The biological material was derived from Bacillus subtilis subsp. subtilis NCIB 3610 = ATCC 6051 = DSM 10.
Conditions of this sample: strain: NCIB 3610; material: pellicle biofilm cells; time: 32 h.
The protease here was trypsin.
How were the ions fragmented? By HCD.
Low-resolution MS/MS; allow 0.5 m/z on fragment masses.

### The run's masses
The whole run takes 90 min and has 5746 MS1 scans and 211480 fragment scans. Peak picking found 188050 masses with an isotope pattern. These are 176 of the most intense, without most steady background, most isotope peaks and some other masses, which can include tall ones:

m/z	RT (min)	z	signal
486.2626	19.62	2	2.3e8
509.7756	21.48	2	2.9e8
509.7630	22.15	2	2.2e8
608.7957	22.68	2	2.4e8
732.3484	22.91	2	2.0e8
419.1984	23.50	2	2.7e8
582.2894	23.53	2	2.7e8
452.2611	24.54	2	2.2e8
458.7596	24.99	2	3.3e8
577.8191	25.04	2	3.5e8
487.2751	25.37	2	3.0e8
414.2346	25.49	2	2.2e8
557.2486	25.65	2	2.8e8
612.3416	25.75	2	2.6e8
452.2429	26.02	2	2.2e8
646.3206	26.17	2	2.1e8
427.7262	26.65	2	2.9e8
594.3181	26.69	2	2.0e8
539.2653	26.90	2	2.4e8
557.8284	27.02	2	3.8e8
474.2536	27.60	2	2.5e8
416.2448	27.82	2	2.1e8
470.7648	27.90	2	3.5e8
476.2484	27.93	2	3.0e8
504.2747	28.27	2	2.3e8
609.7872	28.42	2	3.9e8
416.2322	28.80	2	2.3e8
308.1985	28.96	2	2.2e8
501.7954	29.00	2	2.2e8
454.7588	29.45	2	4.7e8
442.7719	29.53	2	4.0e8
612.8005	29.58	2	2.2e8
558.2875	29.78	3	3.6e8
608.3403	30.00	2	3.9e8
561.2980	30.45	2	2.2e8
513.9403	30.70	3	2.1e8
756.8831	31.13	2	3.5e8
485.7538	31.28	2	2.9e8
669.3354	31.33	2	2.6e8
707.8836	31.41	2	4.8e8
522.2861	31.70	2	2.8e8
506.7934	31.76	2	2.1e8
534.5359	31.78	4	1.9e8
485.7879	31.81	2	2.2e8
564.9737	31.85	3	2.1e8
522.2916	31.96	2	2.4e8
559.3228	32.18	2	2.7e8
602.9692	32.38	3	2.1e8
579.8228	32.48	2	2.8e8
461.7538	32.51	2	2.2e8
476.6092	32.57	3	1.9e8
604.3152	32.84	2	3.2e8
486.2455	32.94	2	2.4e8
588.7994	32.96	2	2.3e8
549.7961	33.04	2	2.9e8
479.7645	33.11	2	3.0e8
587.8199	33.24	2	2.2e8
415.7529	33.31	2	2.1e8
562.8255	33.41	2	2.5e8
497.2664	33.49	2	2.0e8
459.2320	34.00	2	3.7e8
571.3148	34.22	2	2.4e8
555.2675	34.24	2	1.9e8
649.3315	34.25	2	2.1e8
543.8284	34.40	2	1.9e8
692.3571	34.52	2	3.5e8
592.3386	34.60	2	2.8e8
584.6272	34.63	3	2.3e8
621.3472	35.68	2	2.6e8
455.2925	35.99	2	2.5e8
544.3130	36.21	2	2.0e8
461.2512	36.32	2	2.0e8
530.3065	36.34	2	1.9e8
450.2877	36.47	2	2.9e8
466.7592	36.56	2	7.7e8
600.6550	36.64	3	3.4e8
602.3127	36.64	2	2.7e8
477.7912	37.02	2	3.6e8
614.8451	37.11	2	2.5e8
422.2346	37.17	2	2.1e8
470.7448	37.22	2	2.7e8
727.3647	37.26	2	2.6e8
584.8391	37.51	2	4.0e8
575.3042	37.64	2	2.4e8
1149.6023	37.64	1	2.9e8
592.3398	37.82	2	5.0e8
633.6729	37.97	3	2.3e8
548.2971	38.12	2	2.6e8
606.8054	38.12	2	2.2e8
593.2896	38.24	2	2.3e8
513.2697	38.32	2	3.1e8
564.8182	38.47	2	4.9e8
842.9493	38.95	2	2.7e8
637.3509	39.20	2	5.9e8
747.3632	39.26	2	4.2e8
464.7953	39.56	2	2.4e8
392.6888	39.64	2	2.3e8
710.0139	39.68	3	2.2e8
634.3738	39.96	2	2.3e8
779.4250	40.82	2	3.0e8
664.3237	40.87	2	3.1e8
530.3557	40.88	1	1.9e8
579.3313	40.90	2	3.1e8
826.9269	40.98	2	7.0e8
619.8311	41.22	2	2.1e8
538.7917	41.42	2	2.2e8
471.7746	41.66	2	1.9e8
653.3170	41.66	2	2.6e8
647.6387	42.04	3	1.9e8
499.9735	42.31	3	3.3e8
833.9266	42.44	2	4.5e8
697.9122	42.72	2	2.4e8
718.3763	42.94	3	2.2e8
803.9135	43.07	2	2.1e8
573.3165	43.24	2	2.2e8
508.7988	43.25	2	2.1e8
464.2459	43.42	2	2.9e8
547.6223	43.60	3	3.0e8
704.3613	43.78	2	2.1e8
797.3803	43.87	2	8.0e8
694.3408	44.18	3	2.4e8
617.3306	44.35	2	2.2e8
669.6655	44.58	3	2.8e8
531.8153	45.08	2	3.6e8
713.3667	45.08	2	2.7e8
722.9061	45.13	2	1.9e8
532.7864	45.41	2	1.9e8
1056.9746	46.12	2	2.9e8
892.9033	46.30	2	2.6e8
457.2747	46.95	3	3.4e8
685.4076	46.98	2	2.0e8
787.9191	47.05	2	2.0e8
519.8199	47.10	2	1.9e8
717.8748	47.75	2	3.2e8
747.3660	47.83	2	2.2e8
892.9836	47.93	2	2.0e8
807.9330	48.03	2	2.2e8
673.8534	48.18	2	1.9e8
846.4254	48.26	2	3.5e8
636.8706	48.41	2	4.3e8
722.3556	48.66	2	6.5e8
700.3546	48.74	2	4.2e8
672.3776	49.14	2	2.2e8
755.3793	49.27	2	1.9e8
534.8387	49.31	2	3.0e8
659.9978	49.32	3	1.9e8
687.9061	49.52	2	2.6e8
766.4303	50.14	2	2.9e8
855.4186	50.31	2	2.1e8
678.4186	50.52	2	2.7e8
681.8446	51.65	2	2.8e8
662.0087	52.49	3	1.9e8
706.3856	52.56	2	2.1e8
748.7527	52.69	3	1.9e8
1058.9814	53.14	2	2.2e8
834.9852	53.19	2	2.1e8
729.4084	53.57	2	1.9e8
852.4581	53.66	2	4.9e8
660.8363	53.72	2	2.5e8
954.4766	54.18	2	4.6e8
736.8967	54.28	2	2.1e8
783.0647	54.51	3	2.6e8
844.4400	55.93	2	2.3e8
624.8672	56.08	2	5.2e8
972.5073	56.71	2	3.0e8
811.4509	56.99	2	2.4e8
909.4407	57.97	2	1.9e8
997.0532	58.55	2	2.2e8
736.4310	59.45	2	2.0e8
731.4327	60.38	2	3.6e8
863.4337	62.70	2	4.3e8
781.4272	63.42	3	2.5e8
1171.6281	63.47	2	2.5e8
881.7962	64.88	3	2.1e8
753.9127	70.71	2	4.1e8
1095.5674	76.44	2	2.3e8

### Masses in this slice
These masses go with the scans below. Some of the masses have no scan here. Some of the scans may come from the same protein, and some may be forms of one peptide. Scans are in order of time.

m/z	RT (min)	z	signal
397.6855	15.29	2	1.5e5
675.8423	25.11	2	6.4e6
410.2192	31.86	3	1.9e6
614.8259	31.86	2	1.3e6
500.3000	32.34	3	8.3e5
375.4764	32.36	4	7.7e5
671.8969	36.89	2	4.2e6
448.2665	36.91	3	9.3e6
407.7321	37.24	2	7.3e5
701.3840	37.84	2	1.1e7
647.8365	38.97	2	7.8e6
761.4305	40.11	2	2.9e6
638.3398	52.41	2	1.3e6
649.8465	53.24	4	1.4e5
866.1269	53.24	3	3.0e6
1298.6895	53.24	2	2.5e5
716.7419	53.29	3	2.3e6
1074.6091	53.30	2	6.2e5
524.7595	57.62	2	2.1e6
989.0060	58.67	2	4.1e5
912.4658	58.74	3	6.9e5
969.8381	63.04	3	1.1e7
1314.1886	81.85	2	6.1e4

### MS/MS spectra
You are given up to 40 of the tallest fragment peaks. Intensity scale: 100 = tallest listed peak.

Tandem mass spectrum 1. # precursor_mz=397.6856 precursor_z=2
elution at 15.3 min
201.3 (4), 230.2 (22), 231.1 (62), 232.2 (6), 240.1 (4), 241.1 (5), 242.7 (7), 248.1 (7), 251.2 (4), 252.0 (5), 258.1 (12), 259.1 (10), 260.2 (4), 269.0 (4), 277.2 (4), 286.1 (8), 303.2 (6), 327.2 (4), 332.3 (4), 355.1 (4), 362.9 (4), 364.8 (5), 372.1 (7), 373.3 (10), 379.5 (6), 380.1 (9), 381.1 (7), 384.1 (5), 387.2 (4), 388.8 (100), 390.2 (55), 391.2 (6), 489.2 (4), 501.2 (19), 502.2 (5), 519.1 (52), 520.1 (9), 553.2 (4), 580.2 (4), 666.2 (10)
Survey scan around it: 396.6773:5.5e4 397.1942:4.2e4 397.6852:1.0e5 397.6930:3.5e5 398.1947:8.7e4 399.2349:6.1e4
Possible peptides: no peptide assigned

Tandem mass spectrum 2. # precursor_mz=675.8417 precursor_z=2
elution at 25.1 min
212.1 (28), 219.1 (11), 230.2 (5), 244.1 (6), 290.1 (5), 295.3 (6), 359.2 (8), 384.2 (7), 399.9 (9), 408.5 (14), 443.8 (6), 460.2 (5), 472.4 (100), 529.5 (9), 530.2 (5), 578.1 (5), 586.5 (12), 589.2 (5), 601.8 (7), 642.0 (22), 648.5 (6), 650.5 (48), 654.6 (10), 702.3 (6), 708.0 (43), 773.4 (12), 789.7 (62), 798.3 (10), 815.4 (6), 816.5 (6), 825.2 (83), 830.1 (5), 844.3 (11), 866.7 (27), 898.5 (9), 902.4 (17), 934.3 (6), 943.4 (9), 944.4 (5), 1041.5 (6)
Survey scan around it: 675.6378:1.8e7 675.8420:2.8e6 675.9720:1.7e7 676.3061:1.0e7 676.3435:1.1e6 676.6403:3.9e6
Possible peptides: {"TAGNYAASLQAQR": "strong, 90%"}
Peak assignments: 212.1 b3-H2O | 230.2 b3 | 578.1 b6 | 702.3 y6 | 773.4 y7 | 844.3 y8

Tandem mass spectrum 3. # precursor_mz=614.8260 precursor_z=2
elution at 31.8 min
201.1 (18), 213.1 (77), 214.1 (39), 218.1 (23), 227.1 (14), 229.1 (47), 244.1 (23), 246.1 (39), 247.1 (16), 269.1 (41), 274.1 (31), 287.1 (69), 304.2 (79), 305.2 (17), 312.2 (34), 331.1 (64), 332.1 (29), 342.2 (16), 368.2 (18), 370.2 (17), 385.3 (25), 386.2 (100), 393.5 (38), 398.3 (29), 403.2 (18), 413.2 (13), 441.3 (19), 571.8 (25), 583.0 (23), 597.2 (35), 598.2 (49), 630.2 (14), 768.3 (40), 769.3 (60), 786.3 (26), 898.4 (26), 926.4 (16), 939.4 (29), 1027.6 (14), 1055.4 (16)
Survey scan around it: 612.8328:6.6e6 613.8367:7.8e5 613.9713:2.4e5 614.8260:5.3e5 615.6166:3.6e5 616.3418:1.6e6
Possible peptides: {"SWGIPVREER": "strong, 95%"}
Peak assignments: 246.1 a2 | 274.1 b2 | 304.2 y2 | 331.1 b3 | 393.5 y6++ | 571.8 y9++ | 898.4 y7

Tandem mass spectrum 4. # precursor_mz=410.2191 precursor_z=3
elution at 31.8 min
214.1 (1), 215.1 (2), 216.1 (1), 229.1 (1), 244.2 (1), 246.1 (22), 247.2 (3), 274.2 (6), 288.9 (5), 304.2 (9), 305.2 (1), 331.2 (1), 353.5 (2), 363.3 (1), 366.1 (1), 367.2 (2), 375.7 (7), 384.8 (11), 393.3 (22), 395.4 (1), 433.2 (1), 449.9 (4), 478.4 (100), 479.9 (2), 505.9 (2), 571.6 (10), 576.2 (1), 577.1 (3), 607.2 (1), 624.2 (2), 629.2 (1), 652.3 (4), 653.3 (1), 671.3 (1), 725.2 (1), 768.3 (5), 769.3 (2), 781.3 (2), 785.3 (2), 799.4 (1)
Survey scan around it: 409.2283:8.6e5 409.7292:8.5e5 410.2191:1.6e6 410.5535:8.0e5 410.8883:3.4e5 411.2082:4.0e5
The same neutral mass as scan 3, at another charge and at about the same time. Recurring here: that scan's b2, y2, y6++ and y9++.
Possible peptides: {"SWGIPVREER": "very strong, 99%"}
Peak assignments: 246.1 a2 | 274.2 b2 | 304.2 y2 | 393.3 y6++ | 449.9 y7++ | 478.4 y8++ | 571.6 y9++ | 785.3 y6

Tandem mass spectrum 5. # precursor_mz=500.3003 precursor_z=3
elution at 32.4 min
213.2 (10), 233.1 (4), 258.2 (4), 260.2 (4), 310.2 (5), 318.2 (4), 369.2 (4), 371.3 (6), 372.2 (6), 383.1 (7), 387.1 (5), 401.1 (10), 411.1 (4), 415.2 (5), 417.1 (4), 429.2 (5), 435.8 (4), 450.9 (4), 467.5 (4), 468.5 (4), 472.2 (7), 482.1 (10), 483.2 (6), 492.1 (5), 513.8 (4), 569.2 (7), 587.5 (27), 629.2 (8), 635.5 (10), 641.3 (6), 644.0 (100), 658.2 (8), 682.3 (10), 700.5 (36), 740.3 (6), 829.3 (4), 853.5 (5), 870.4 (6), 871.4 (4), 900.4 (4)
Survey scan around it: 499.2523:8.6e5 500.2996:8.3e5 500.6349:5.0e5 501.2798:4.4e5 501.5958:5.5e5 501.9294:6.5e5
Possible peptides: {"VLLFRPDQNIKR": "very strong, 98%"}
Peak assignments: 213.2 b2 | 387.1 y6++ | 435.8 y7++ | 513.8 y8++ | 587.5 y9++ | 629.2 b5 | 641.3 y5-NH3 | 644.0 y10++ | 658.2 y5 | 700.5 y11++ | 870.4 y7 | 871.4 y7 iso1

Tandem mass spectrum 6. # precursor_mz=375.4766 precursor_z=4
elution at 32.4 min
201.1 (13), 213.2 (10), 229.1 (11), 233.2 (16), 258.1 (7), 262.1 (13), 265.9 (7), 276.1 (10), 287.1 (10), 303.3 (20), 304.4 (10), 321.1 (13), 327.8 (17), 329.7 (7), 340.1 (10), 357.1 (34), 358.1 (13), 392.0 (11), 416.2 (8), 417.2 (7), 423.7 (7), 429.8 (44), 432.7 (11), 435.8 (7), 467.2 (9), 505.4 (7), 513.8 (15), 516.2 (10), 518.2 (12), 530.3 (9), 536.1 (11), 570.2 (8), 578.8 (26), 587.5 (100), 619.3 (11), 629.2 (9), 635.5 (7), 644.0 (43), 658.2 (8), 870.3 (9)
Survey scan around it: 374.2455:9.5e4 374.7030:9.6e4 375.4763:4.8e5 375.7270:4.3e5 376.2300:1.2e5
Same neutral mass as scan 5, in a different charge state and at about the same time. Shared peaks include scan 5's b2, y5, y7, y7++, y8++, y9++ and y10++.
Possible peptides: {"VLLFRPDQNIKR": "very strong, 99%"}
Peak assignments: 213.2 b2 | 265.9 y4++ | 303.3 y2 | 329.7 y5++ | 392.0 y9+++ | 416.2 y3 | 429.8 y10+++ | 435.8 y7++ | 513.8 y8++ | 530.3 y4 | 587.5 y9++ | 644.0 y10++ | 658.2 y5 | 870.3 y7

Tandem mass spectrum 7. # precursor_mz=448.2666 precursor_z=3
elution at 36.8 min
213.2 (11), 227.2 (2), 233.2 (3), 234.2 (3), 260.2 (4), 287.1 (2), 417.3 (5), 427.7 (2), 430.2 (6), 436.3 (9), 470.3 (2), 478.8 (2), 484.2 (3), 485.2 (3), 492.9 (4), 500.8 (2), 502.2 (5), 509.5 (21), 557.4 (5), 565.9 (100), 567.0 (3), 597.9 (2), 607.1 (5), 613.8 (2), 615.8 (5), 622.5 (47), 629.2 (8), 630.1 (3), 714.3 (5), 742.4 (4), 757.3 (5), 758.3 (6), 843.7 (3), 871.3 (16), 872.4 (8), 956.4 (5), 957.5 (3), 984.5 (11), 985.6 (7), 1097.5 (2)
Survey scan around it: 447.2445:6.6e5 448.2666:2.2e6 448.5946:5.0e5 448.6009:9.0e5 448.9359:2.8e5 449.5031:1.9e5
Against scan 6, this peptide measures about 156.10 Da lighter. The peaks in common include scan 6's b2. Shifted by that mass, divided by the ion's charge: scan 6's y3 to 260.2 (y2 here), y5 to 502.2 (y4 here), y7 to 714.3 (y6 here), y9++ to 509.5 (y8++ here), y10++ to 565.9 (y9++ here).
Possible peptides: {"VLLFRPDQNIK": "very strong, 99%"}
Peak assignments: 213.2 b2 | 260.2 y2 | 484.2 y4-H2O | 502.2 y4 | 509.5 y8++ | 565.9 y9++ | 622.5 y10++ | 629.2 b5 | 630.1 b5 iso1 | 714.3 y6

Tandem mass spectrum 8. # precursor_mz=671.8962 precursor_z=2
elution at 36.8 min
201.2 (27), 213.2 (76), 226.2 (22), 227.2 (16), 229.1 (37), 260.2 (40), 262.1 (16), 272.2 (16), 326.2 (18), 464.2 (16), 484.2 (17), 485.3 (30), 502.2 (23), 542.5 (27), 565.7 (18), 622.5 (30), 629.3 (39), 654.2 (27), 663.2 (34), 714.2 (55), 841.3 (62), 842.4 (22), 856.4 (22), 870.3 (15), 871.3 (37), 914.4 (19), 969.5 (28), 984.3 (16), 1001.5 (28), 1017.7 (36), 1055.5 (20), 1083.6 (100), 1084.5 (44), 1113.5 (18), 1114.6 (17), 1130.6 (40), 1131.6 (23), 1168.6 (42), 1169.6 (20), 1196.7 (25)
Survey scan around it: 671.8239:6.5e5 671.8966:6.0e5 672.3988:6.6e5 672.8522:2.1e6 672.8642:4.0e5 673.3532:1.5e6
The same neutral mass as scan 7, in a different charge state and at about the same time. Recurring here: scan 7's b2, b5, y2, y4, y6, y9++ and y10++.
Possible peptides: {"VLLFRPDQNIK": "very strong, 99%"}
Peak assignments: 213.2 b2 | 260.2 y2 | 326.2 b3 | 484.2 y4-H2O | 485.3 y4-NH3 or b8++ | 502.2 y4 | 542.5 b9++ | 565.7 y9++ | 622.5 y10++ | 629.3 b5 | 663.2 parent-H2O++ | 714.2 y6 | 841.3 b7 | 842.4 b7 iso1 | 870.3 y7 | 969.5 b8 | 1017.7 y8 | 1083.6 b9 | 1084.5 b9 iso1 | 1130.6 y9 | 1131.6 y9 iso1 | 1196.7 b10

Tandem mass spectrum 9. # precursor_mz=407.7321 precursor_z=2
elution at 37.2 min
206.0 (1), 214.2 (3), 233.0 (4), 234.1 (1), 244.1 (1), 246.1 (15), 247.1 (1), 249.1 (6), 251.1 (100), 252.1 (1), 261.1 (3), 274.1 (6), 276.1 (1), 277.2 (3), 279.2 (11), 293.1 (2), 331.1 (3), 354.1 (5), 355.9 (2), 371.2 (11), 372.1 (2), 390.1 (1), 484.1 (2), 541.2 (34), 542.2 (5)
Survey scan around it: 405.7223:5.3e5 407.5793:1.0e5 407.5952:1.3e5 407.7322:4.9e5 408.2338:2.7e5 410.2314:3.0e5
Possible peptides: {"SWGIPVR": "very strong, 98%"}
Peak assignments: 246.1 a2 | 331.1 b3 | 354.1 y3-NH3 | 371.2 y3 | 372.1 y3 iso1 | 541.2 y5 or b5

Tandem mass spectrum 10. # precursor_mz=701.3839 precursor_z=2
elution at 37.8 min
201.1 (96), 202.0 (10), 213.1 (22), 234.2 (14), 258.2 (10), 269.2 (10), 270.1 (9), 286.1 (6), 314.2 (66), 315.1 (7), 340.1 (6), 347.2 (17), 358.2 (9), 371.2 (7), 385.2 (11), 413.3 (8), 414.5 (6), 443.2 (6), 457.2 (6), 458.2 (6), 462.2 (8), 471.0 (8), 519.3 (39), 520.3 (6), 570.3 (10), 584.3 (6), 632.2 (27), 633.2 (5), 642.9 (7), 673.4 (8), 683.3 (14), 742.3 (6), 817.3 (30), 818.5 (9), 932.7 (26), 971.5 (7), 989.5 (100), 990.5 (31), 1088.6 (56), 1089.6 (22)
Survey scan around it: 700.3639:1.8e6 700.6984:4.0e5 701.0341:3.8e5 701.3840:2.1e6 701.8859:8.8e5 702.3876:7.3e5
Possible peptides: {"TVIVGDGQIGDLSK": "very strong, 99%"}
Peak assignments: 201.1 b2 | 234.2 y2 | 286.1 a3 | 314.2 b3 | 347.2 y3 | 385.2 a4 | 413.3 b4 | 462.2 y4 | 519.3 y5 | 520.3 y5 iso1 | 632.2 y6 | 633.2 y6 iso1 | 817.3 y8 | 818.5 y8 iso1 | 971.5 y10-H2O | 989.5 y10 | 990.5 y10 iso1 | 1088.6 y11 | 1089.6 y11 iso1

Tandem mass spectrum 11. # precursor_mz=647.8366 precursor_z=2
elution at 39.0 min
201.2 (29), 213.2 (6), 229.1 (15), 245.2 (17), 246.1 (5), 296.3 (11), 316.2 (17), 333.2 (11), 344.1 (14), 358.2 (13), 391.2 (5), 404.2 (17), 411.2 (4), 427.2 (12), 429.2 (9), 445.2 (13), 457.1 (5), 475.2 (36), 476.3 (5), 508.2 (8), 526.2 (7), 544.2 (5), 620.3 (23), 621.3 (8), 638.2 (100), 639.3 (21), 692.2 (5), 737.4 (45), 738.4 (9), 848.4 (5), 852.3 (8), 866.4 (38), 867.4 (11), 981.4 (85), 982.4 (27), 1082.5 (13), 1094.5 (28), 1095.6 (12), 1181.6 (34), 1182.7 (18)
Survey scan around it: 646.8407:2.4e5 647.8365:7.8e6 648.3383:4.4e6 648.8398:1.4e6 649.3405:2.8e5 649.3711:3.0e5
Possible peptides: {"ISIDEVYAASAR": "very strong, 99%"}
Peak assignments: 201.2 b2 | 229.1 y2-NH3 | 246.1 y2 | 296.3 b3-H2O | 316.2 y3-NH3 | 333.2 y3 | 404.2 y4 | 411.2 b4-H2O | 429.2 b4 | 457.1 y5-H2O | 475.2 y5 | 476.3 y5 iso1 | 620.3 y6-H2O | 638.2 y6 | 639.3 y6 iso1 | 737.4 y7 | 738.4 y7 iso1 | 848.4 y8-H2O | 866.4 y8 | 867.4 y8 iso1 | 981.4 y9 | 982.4 y9 iso1 | 1094.5 y10 | 1095.6 y10 iso1 | 1181.6 y11 | 1182.7 y11 iso1

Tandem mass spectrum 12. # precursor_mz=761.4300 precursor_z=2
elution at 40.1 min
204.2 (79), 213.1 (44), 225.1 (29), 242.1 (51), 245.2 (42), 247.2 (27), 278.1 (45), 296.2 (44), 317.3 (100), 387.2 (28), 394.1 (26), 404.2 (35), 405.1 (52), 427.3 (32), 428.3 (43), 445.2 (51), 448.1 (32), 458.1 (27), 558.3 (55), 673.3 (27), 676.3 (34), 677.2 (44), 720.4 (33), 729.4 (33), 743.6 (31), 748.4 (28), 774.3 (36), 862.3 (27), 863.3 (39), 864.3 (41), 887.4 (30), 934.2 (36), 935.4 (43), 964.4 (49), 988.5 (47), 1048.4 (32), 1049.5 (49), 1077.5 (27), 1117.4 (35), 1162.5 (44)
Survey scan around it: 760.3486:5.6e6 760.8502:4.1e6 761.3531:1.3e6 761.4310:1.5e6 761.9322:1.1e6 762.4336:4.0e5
Possible peptides: {"KLYETITDIQLGK": "very strong, 99%"}
Peak assignments: 204.2 y2 | 225.1 b2-NH3 | 242.1 b2 | 317.3 y3 | 387.2 b3-H2O | 405.1 b3 | 427.3 y4-H2O | 445.2 y4 | 558.3 y5 | 673.3 y6 | 748.4 b6 | 774.3 y7 | 887.4 y8 | 964.4 b8 | 988.5 y9 | 1077.5 b9 | 1117.4 y10

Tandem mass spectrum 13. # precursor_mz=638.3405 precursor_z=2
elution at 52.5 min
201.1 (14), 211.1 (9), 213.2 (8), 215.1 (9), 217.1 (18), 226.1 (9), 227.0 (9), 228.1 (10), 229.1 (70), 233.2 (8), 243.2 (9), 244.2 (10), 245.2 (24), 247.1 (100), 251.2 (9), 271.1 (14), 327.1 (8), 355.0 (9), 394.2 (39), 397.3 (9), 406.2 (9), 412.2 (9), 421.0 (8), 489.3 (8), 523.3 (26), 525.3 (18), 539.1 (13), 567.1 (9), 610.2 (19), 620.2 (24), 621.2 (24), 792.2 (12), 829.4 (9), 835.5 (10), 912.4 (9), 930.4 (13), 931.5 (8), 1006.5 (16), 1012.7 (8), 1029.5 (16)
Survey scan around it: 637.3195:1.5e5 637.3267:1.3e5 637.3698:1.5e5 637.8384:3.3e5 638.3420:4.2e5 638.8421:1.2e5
Possible peptides: {"VKGPFNWTVEV": "moderate, 80%", "anything else": "very weak, 20%"}
Peak assignments: 211.1 b2-NH3 | 228.1 b2 | 229.1 y2-H2O | 247.1 y2 | 829.4 b7 | 912.4 b8-H2O | 930.4 b8 | 931.5 b8 iso1 | 1029.5 b9

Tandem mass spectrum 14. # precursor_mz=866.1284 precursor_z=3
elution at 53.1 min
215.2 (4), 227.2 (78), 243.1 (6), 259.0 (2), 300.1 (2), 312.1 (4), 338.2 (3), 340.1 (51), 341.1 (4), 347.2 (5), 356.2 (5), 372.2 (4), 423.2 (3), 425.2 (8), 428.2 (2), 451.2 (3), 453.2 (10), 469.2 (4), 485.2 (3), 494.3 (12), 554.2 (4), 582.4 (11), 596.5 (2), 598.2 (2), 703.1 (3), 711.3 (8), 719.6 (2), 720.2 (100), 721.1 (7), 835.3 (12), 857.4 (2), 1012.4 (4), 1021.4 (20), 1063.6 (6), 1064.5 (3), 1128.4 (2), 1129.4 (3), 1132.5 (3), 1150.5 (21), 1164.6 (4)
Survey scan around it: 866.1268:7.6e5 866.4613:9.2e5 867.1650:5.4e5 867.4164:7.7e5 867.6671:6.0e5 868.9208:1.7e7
Possible peptides: {"GELTEVFGTGTAAVVTPVGELNIHGK": "weak, 60%", "anything else": "weak, 40%"}
Peak assignments: 300.1 b3 | 425.2 y8-H2O++ | 582.4 b12++ | 1063.6 y10 | 1064.5 y10 iso1 | 1164.6 y11

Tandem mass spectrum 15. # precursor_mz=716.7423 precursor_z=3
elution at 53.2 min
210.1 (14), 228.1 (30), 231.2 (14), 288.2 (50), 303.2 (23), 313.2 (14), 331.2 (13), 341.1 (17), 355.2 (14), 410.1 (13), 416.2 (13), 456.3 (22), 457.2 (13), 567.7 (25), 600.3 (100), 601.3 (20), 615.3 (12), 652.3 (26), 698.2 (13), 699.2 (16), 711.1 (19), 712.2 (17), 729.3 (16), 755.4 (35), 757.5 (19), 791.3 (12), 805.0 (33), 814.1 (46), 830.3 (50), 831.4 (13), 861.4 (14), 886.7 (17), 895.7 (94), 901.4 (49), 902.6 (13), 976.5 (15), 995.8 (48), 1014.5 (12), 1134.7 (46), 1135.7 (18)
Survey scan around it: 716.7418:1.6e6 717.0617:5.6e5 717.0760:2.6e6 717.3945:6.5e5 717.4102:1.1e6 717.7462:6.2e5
Possible peptides: {"GTSLYIRPFVIATEPSLGVK": "very strong, 99%"}
Peak assignments: 228.1 y2-H2O | 303.2 y3 | 341.1 b4-H2O | 416.2 y4 | 567.7 b10++ | 600.3 y6 | 601.3 y6 iso1 | 615.3 b11-H2O++ | 729.3 y7 | 757.5 y14++ | 791.3 b7 | 805.0 y15-H2O++ | 814.1 y15++ | 830.3 y8 | 831.4 y8 iso1 | 886.7 y16-H2O++ | 895.7 y16++ | 901.4 y9 | 902.6 y9 iso1 | 995.8 y18++ | 1014.5 y10 | 1134.7 b10 | 1135.7 b10 iso1

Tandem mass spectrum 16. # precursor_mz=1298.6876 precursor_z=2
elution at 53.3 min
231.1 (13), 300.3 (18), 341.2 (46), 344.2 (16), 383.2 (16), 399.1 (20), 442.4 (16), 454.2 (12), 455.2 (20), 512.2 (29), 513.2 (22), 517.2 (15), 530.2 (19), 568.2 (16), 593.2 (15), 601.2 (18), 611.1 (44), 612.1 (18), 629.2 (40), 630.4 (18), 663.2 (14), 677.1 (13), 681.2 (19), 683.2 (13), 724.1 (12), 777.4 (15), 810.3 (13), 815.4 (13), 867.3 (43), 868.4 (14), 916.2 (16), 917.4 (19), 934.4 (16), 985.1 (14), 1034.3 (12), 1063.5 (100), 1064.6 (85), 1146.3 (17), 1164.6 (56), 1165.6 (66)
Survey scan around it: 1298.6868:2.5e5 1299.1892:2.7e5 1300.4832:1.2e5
Possible peptides: {"GELTEVFGTGTAAVVTPVGELNIHGK": "strong, 90%"}
Peak assignments: 300.3 b3 | 341.2 y3 | 383.2 b4-H2O | 454.2 y4 | 512.2 b5-H2O | 530.2 b5 | 568.2 y5 | 601.2 a6 | 611.1 b6-H2O | 612.1 b6-H2O iso1 | 629.2 b6 | 681.2 y6 | 810.3 y7 | 815.4 b8-H2O | 867.3 y8 | 868.4 y8 iso1 | 916.2 b9-H2O | 934.4 b9 | 1034.3 y21++ | 1063.5 y10 | 1064.6 y10 iso1 | 1164.6 y11

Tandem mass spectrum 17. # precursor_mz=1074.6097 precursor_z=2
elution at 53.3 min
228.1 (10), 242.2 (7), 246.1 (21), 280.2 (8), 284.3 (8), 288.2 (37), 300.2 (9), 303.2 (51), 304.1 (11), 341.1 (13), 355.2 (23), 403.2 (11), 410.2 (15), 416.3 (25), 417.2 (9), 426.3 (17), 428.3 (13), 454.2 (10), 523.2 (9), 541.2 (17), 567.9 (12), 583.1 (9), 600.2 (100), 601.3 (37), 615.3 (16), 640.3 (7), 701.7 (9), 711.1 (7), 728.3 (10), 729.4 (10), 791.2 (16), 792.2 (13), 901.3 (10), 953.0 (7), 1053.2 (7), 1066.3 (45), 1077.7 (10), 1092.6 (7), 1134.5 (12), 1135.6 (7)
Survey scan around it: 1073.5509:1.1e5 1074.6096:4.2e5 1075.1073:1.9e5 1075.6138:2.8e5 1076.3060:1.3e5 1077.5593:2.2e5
The same neutral mass as scan 15, at another charge and at about the same time. Recurring here: that scan's b7, b10, b10++, y3, y4, y6, y7 and y9.
Possible peptides: {"GTSLYIRPFVIATEPSLGVK": "strong, 90%"}
Peak assignments: 228.1 b3-H2O or y2-H2O | 246.1 y2 or b3 | 303.2 y3 | 341.1 b4-H2O | 416.3 y4 | 417.2 y4 iso1 | 567.9 b10++ | 600.2 y6 | 601.3 y6 iso1 | 729.4 y7 | 791.2 b7 | 901.3 y9 | 1134.5 b10 | 1135.6 b10 iso1

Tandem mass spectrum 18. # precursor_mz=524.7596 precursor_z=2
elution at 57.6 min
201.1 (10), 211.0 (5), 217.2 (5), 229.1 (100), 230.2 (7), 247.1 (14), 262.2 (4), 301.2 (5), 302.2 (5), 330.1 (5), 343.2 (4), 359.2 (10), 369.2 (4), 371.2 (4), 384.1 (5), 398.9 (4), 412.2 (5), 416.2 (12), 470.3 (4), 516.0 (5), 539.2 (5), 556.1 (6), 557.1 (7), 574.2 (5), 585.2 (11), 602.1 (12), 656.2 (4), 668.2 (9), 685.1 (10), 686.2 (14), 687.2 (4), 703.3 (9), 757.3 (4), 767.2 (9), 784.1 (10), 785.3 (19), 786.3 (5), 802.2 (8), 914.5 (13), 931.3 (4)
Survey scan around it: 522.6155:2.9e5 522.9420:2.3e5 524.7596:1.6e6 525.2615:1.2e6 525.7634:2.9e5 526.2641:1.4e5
Possible peptides: {"GPFNWTVEV": "very strong, 99%"}
Peak assignments: 229.1 y2-H2O | 247.1 y2 | 416.2 b4 | 585.2 b5-NH3 | 602.1 b5 | 686.2 b6-NH3 | 687.2 b6-NH3 iso1 | 703.3 b6 | 785.3 b7-NH3 | 786.3 b7-NH3 iso1 | 802.2 b7 | 931.3 b8

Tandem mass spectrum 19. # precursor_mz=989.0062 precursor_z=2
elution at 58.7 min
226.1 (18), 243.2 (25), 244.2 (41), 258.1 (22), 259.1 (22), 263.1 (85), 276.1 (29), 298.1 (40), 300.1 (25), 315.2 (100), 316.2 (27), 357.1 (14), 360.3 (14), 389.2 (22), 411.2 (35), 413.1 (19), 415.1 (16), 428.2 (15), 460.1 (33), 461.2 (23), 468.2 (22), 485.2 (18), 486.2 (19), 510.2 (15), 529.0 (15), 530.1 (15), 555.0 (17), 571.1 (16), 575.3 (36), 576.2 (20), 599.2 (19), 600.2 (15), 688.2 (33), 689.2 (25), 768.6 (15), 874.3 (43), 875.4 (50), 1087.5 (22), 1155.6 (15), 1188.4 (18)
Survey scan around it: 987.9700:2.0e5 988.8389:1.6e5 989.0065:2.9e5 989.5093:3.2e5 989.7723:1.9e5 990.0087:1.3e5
Possible peptides: {"ANELGYDQVLWLDAIEK": "very strong, 99%"}
Peak assignments: 258.1 y2-H2O | 259.1 y2-NH3 | 276.1 y2 | 298.1 b3-NH3 | 315.2 b3 | 389.2 y3 | 411.2 b4-NH3 | 428.2 b4 | 460.1 y4 | 468.2 b5-NH3 | 485.2 b5 | 575.3 y5 | 688.2 y6 | 874.3 y7

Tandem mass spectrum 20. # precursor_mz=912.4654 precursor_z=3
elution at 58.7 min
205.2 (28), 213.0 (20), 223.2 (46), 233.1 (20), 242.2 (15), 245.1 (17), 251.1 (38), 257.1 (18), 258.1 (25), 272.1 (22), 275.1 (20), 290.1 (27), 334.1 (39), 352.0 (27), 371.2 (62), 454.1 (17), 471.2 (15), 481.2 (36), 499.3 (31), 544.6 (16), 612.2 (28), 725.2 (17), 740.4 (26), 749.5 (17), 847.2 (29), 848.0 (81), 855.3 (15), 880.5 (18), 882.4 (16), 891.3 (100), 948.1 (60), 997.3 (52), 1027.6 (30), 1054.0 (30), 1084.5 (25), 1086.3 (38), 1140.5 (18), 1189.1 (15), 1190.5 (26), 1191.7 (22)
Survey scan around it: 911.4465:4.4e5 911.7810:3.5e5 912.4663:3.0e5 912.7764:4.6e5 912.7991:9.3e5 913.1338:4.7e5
Possible peptides: {"SYTFMIVLSPVGSYYGDDQLKPVR": "very strong, 99%"}
Peak assignments: 223.2 a2 | 233.1 b2-H2O | 251.1 b2 | 257.1 y2-NH3 | 334.1 b3-H2O | 352.0 b3 | 371.2 y3 | 471.2 a4 | 499.3 y4 | 612.2 y5 or b5-H2O | 725.2 b6-H2O | 740.4 y6 | 749.5 y13++ | 855.3 y7 or b15++ | 891.3 y16++ | 997.3 y18++ | 1027.6 y9 | 1190.5 y10 | 1191.7 y10 iso1

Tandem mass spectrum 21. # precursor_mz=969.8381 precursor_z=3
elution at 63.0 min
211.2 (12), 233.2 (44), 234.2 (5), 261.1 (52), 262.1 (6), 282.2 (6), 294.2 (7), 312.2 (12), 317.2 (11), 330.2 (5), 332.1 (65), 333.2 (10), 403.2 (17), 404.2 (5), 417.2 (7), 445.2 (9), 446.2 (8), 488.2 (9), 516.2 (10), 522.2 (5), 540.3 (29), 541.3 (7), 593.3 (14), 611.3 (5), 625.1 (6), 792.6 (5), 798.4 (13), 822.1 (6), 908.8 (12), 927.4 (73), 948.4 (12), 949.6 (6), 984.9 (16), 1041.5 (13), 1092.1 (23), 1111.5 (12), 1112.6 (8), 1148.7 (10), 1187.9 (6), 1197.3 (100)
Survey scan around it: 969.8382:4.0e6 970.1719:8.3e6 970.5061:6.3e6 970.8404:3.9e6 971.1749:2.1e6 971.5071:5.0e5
Possible peptides: {"IAPYAPLTLDPSSSVFHYGQAVFEGLK": "strong, 90%"}
Peak assignments: 282.2 b3 | 317.2 y3 | 417.2 a4 | 445.2 b4 | 446.2 y4 | 488.2 a5 | 516.2 b5 | 593.3 y5 | 798.4 y22+++ | 927.4 y17++ | 948.4 y9 | 949.6 y9 iso1 | 984.9 y18++ | 1041.5 y19++ | 1111.5 y10 | 1112.6 y10 iso1

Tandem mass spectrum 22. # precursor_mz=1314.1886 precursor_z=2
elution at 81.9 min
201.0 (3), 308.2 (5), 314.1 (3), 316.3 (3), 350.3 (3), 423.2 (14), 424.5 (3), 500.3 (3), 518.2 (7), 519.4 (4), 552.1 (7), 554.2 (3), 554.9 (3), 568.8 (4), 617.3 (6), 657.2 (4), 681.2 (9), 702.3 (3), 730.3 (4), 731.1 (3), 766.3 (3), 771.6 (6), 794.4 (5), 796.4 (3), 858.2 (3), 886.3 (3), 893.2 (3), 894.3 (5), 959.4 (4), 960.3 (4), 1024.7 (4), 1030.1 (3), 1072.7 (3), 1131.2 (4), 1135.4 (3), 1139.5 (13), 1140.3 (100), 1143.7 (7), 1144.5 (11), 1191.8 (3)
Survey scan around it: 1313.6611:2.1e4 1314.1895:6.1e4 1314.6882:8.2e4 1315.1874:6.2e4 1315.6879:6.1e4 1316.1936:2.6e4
Possible peptides: {"MSMPPLDEELVLEALTQLVELEK": "strong, 90%"}
Peak assignments: 201.0 b2-H2O | 500.3 y4-H2O | 518.2 y4 | 617.3 y5 | 657.2 b6 | 730.3 y6 | 959.4 y8 | 1030.1 b9 | 1072.7 y9 | 1139.5 y20++ | 1143.7 y10

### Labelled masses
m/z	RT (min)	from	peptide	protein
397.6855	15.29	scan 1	unknown	-
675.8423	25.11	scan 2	TAGNYAASLQAQR	ilvE
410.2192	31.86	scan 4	SWGIPVREER	ilvE
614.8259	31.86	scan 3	SWGIPVREER	ilvE
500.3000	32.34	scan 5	VLLFRPDQNIKR	ilvE
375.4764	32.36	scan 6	VLLFRPDQNIKR	ilvE
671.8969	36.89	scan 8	VLLFRPDQNIK	ilvE
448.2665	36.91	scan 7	VLLFRPDQNIK	ilvE
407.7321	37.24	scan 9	SWGIPVR	ilvE
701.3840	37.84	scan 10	TVIVGDGQIGDLSK	ilvE
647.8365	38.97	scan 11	ISIDEVYAASAR	ilvE
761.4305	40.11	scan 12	KLYETITDIQLGK	ilvE
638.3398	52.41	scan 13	VKGPFNWTVEV (uncertain)	ilvE, if the peptide is right
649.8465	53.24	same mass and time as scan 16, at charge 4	GELTEVFGTGTAAVVTPVGELNIHGK	ilvE
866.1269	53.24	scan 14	GELTEVFGTGTAAVVTPVGELNIHGK (uncertain)	ilvE, if the peptide is right
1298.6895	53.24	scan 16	GELTEVFGTGTAAVVTPVGELNIHGK	ilvE
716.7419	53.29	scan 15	GTSLYIRPFVIATEPSLGVK	ilvE
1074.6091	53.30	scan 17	GTSLYIRPFVIATEPSLGVK	ilvE
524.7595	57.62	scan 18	GPFNWTVEV	ilvE
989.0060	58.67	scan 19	ANELGYDQVLWLDAIEK	ilvE
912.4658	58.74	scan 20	SYTFMIVLSPVGSYYGDDQLKPVR	ilvE
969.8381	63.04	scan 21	IAPYAPLTLDPSSSVFHYGQAVFEGLK	ilvE
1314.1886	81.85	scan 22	MSMPPLDEELVLEALTQLVELEK	ilvE

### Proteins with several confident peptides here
- Scans 2, 3, 4, 5, 6, 7, 8, 9, 10, 11, 12, 15, 16, 17, 18, 19, 20, 21 and 22: 15 peptides of Branched-chain-amino-acid transaminase 1 (ilvE, O31461). These scans cover residues 48-74, 83-94, 102-124, 132-151, 155-178, 198-210, 212-228, 271-345 and 348-356 of its 356 residues. Scans 13 and 14 may belong here too.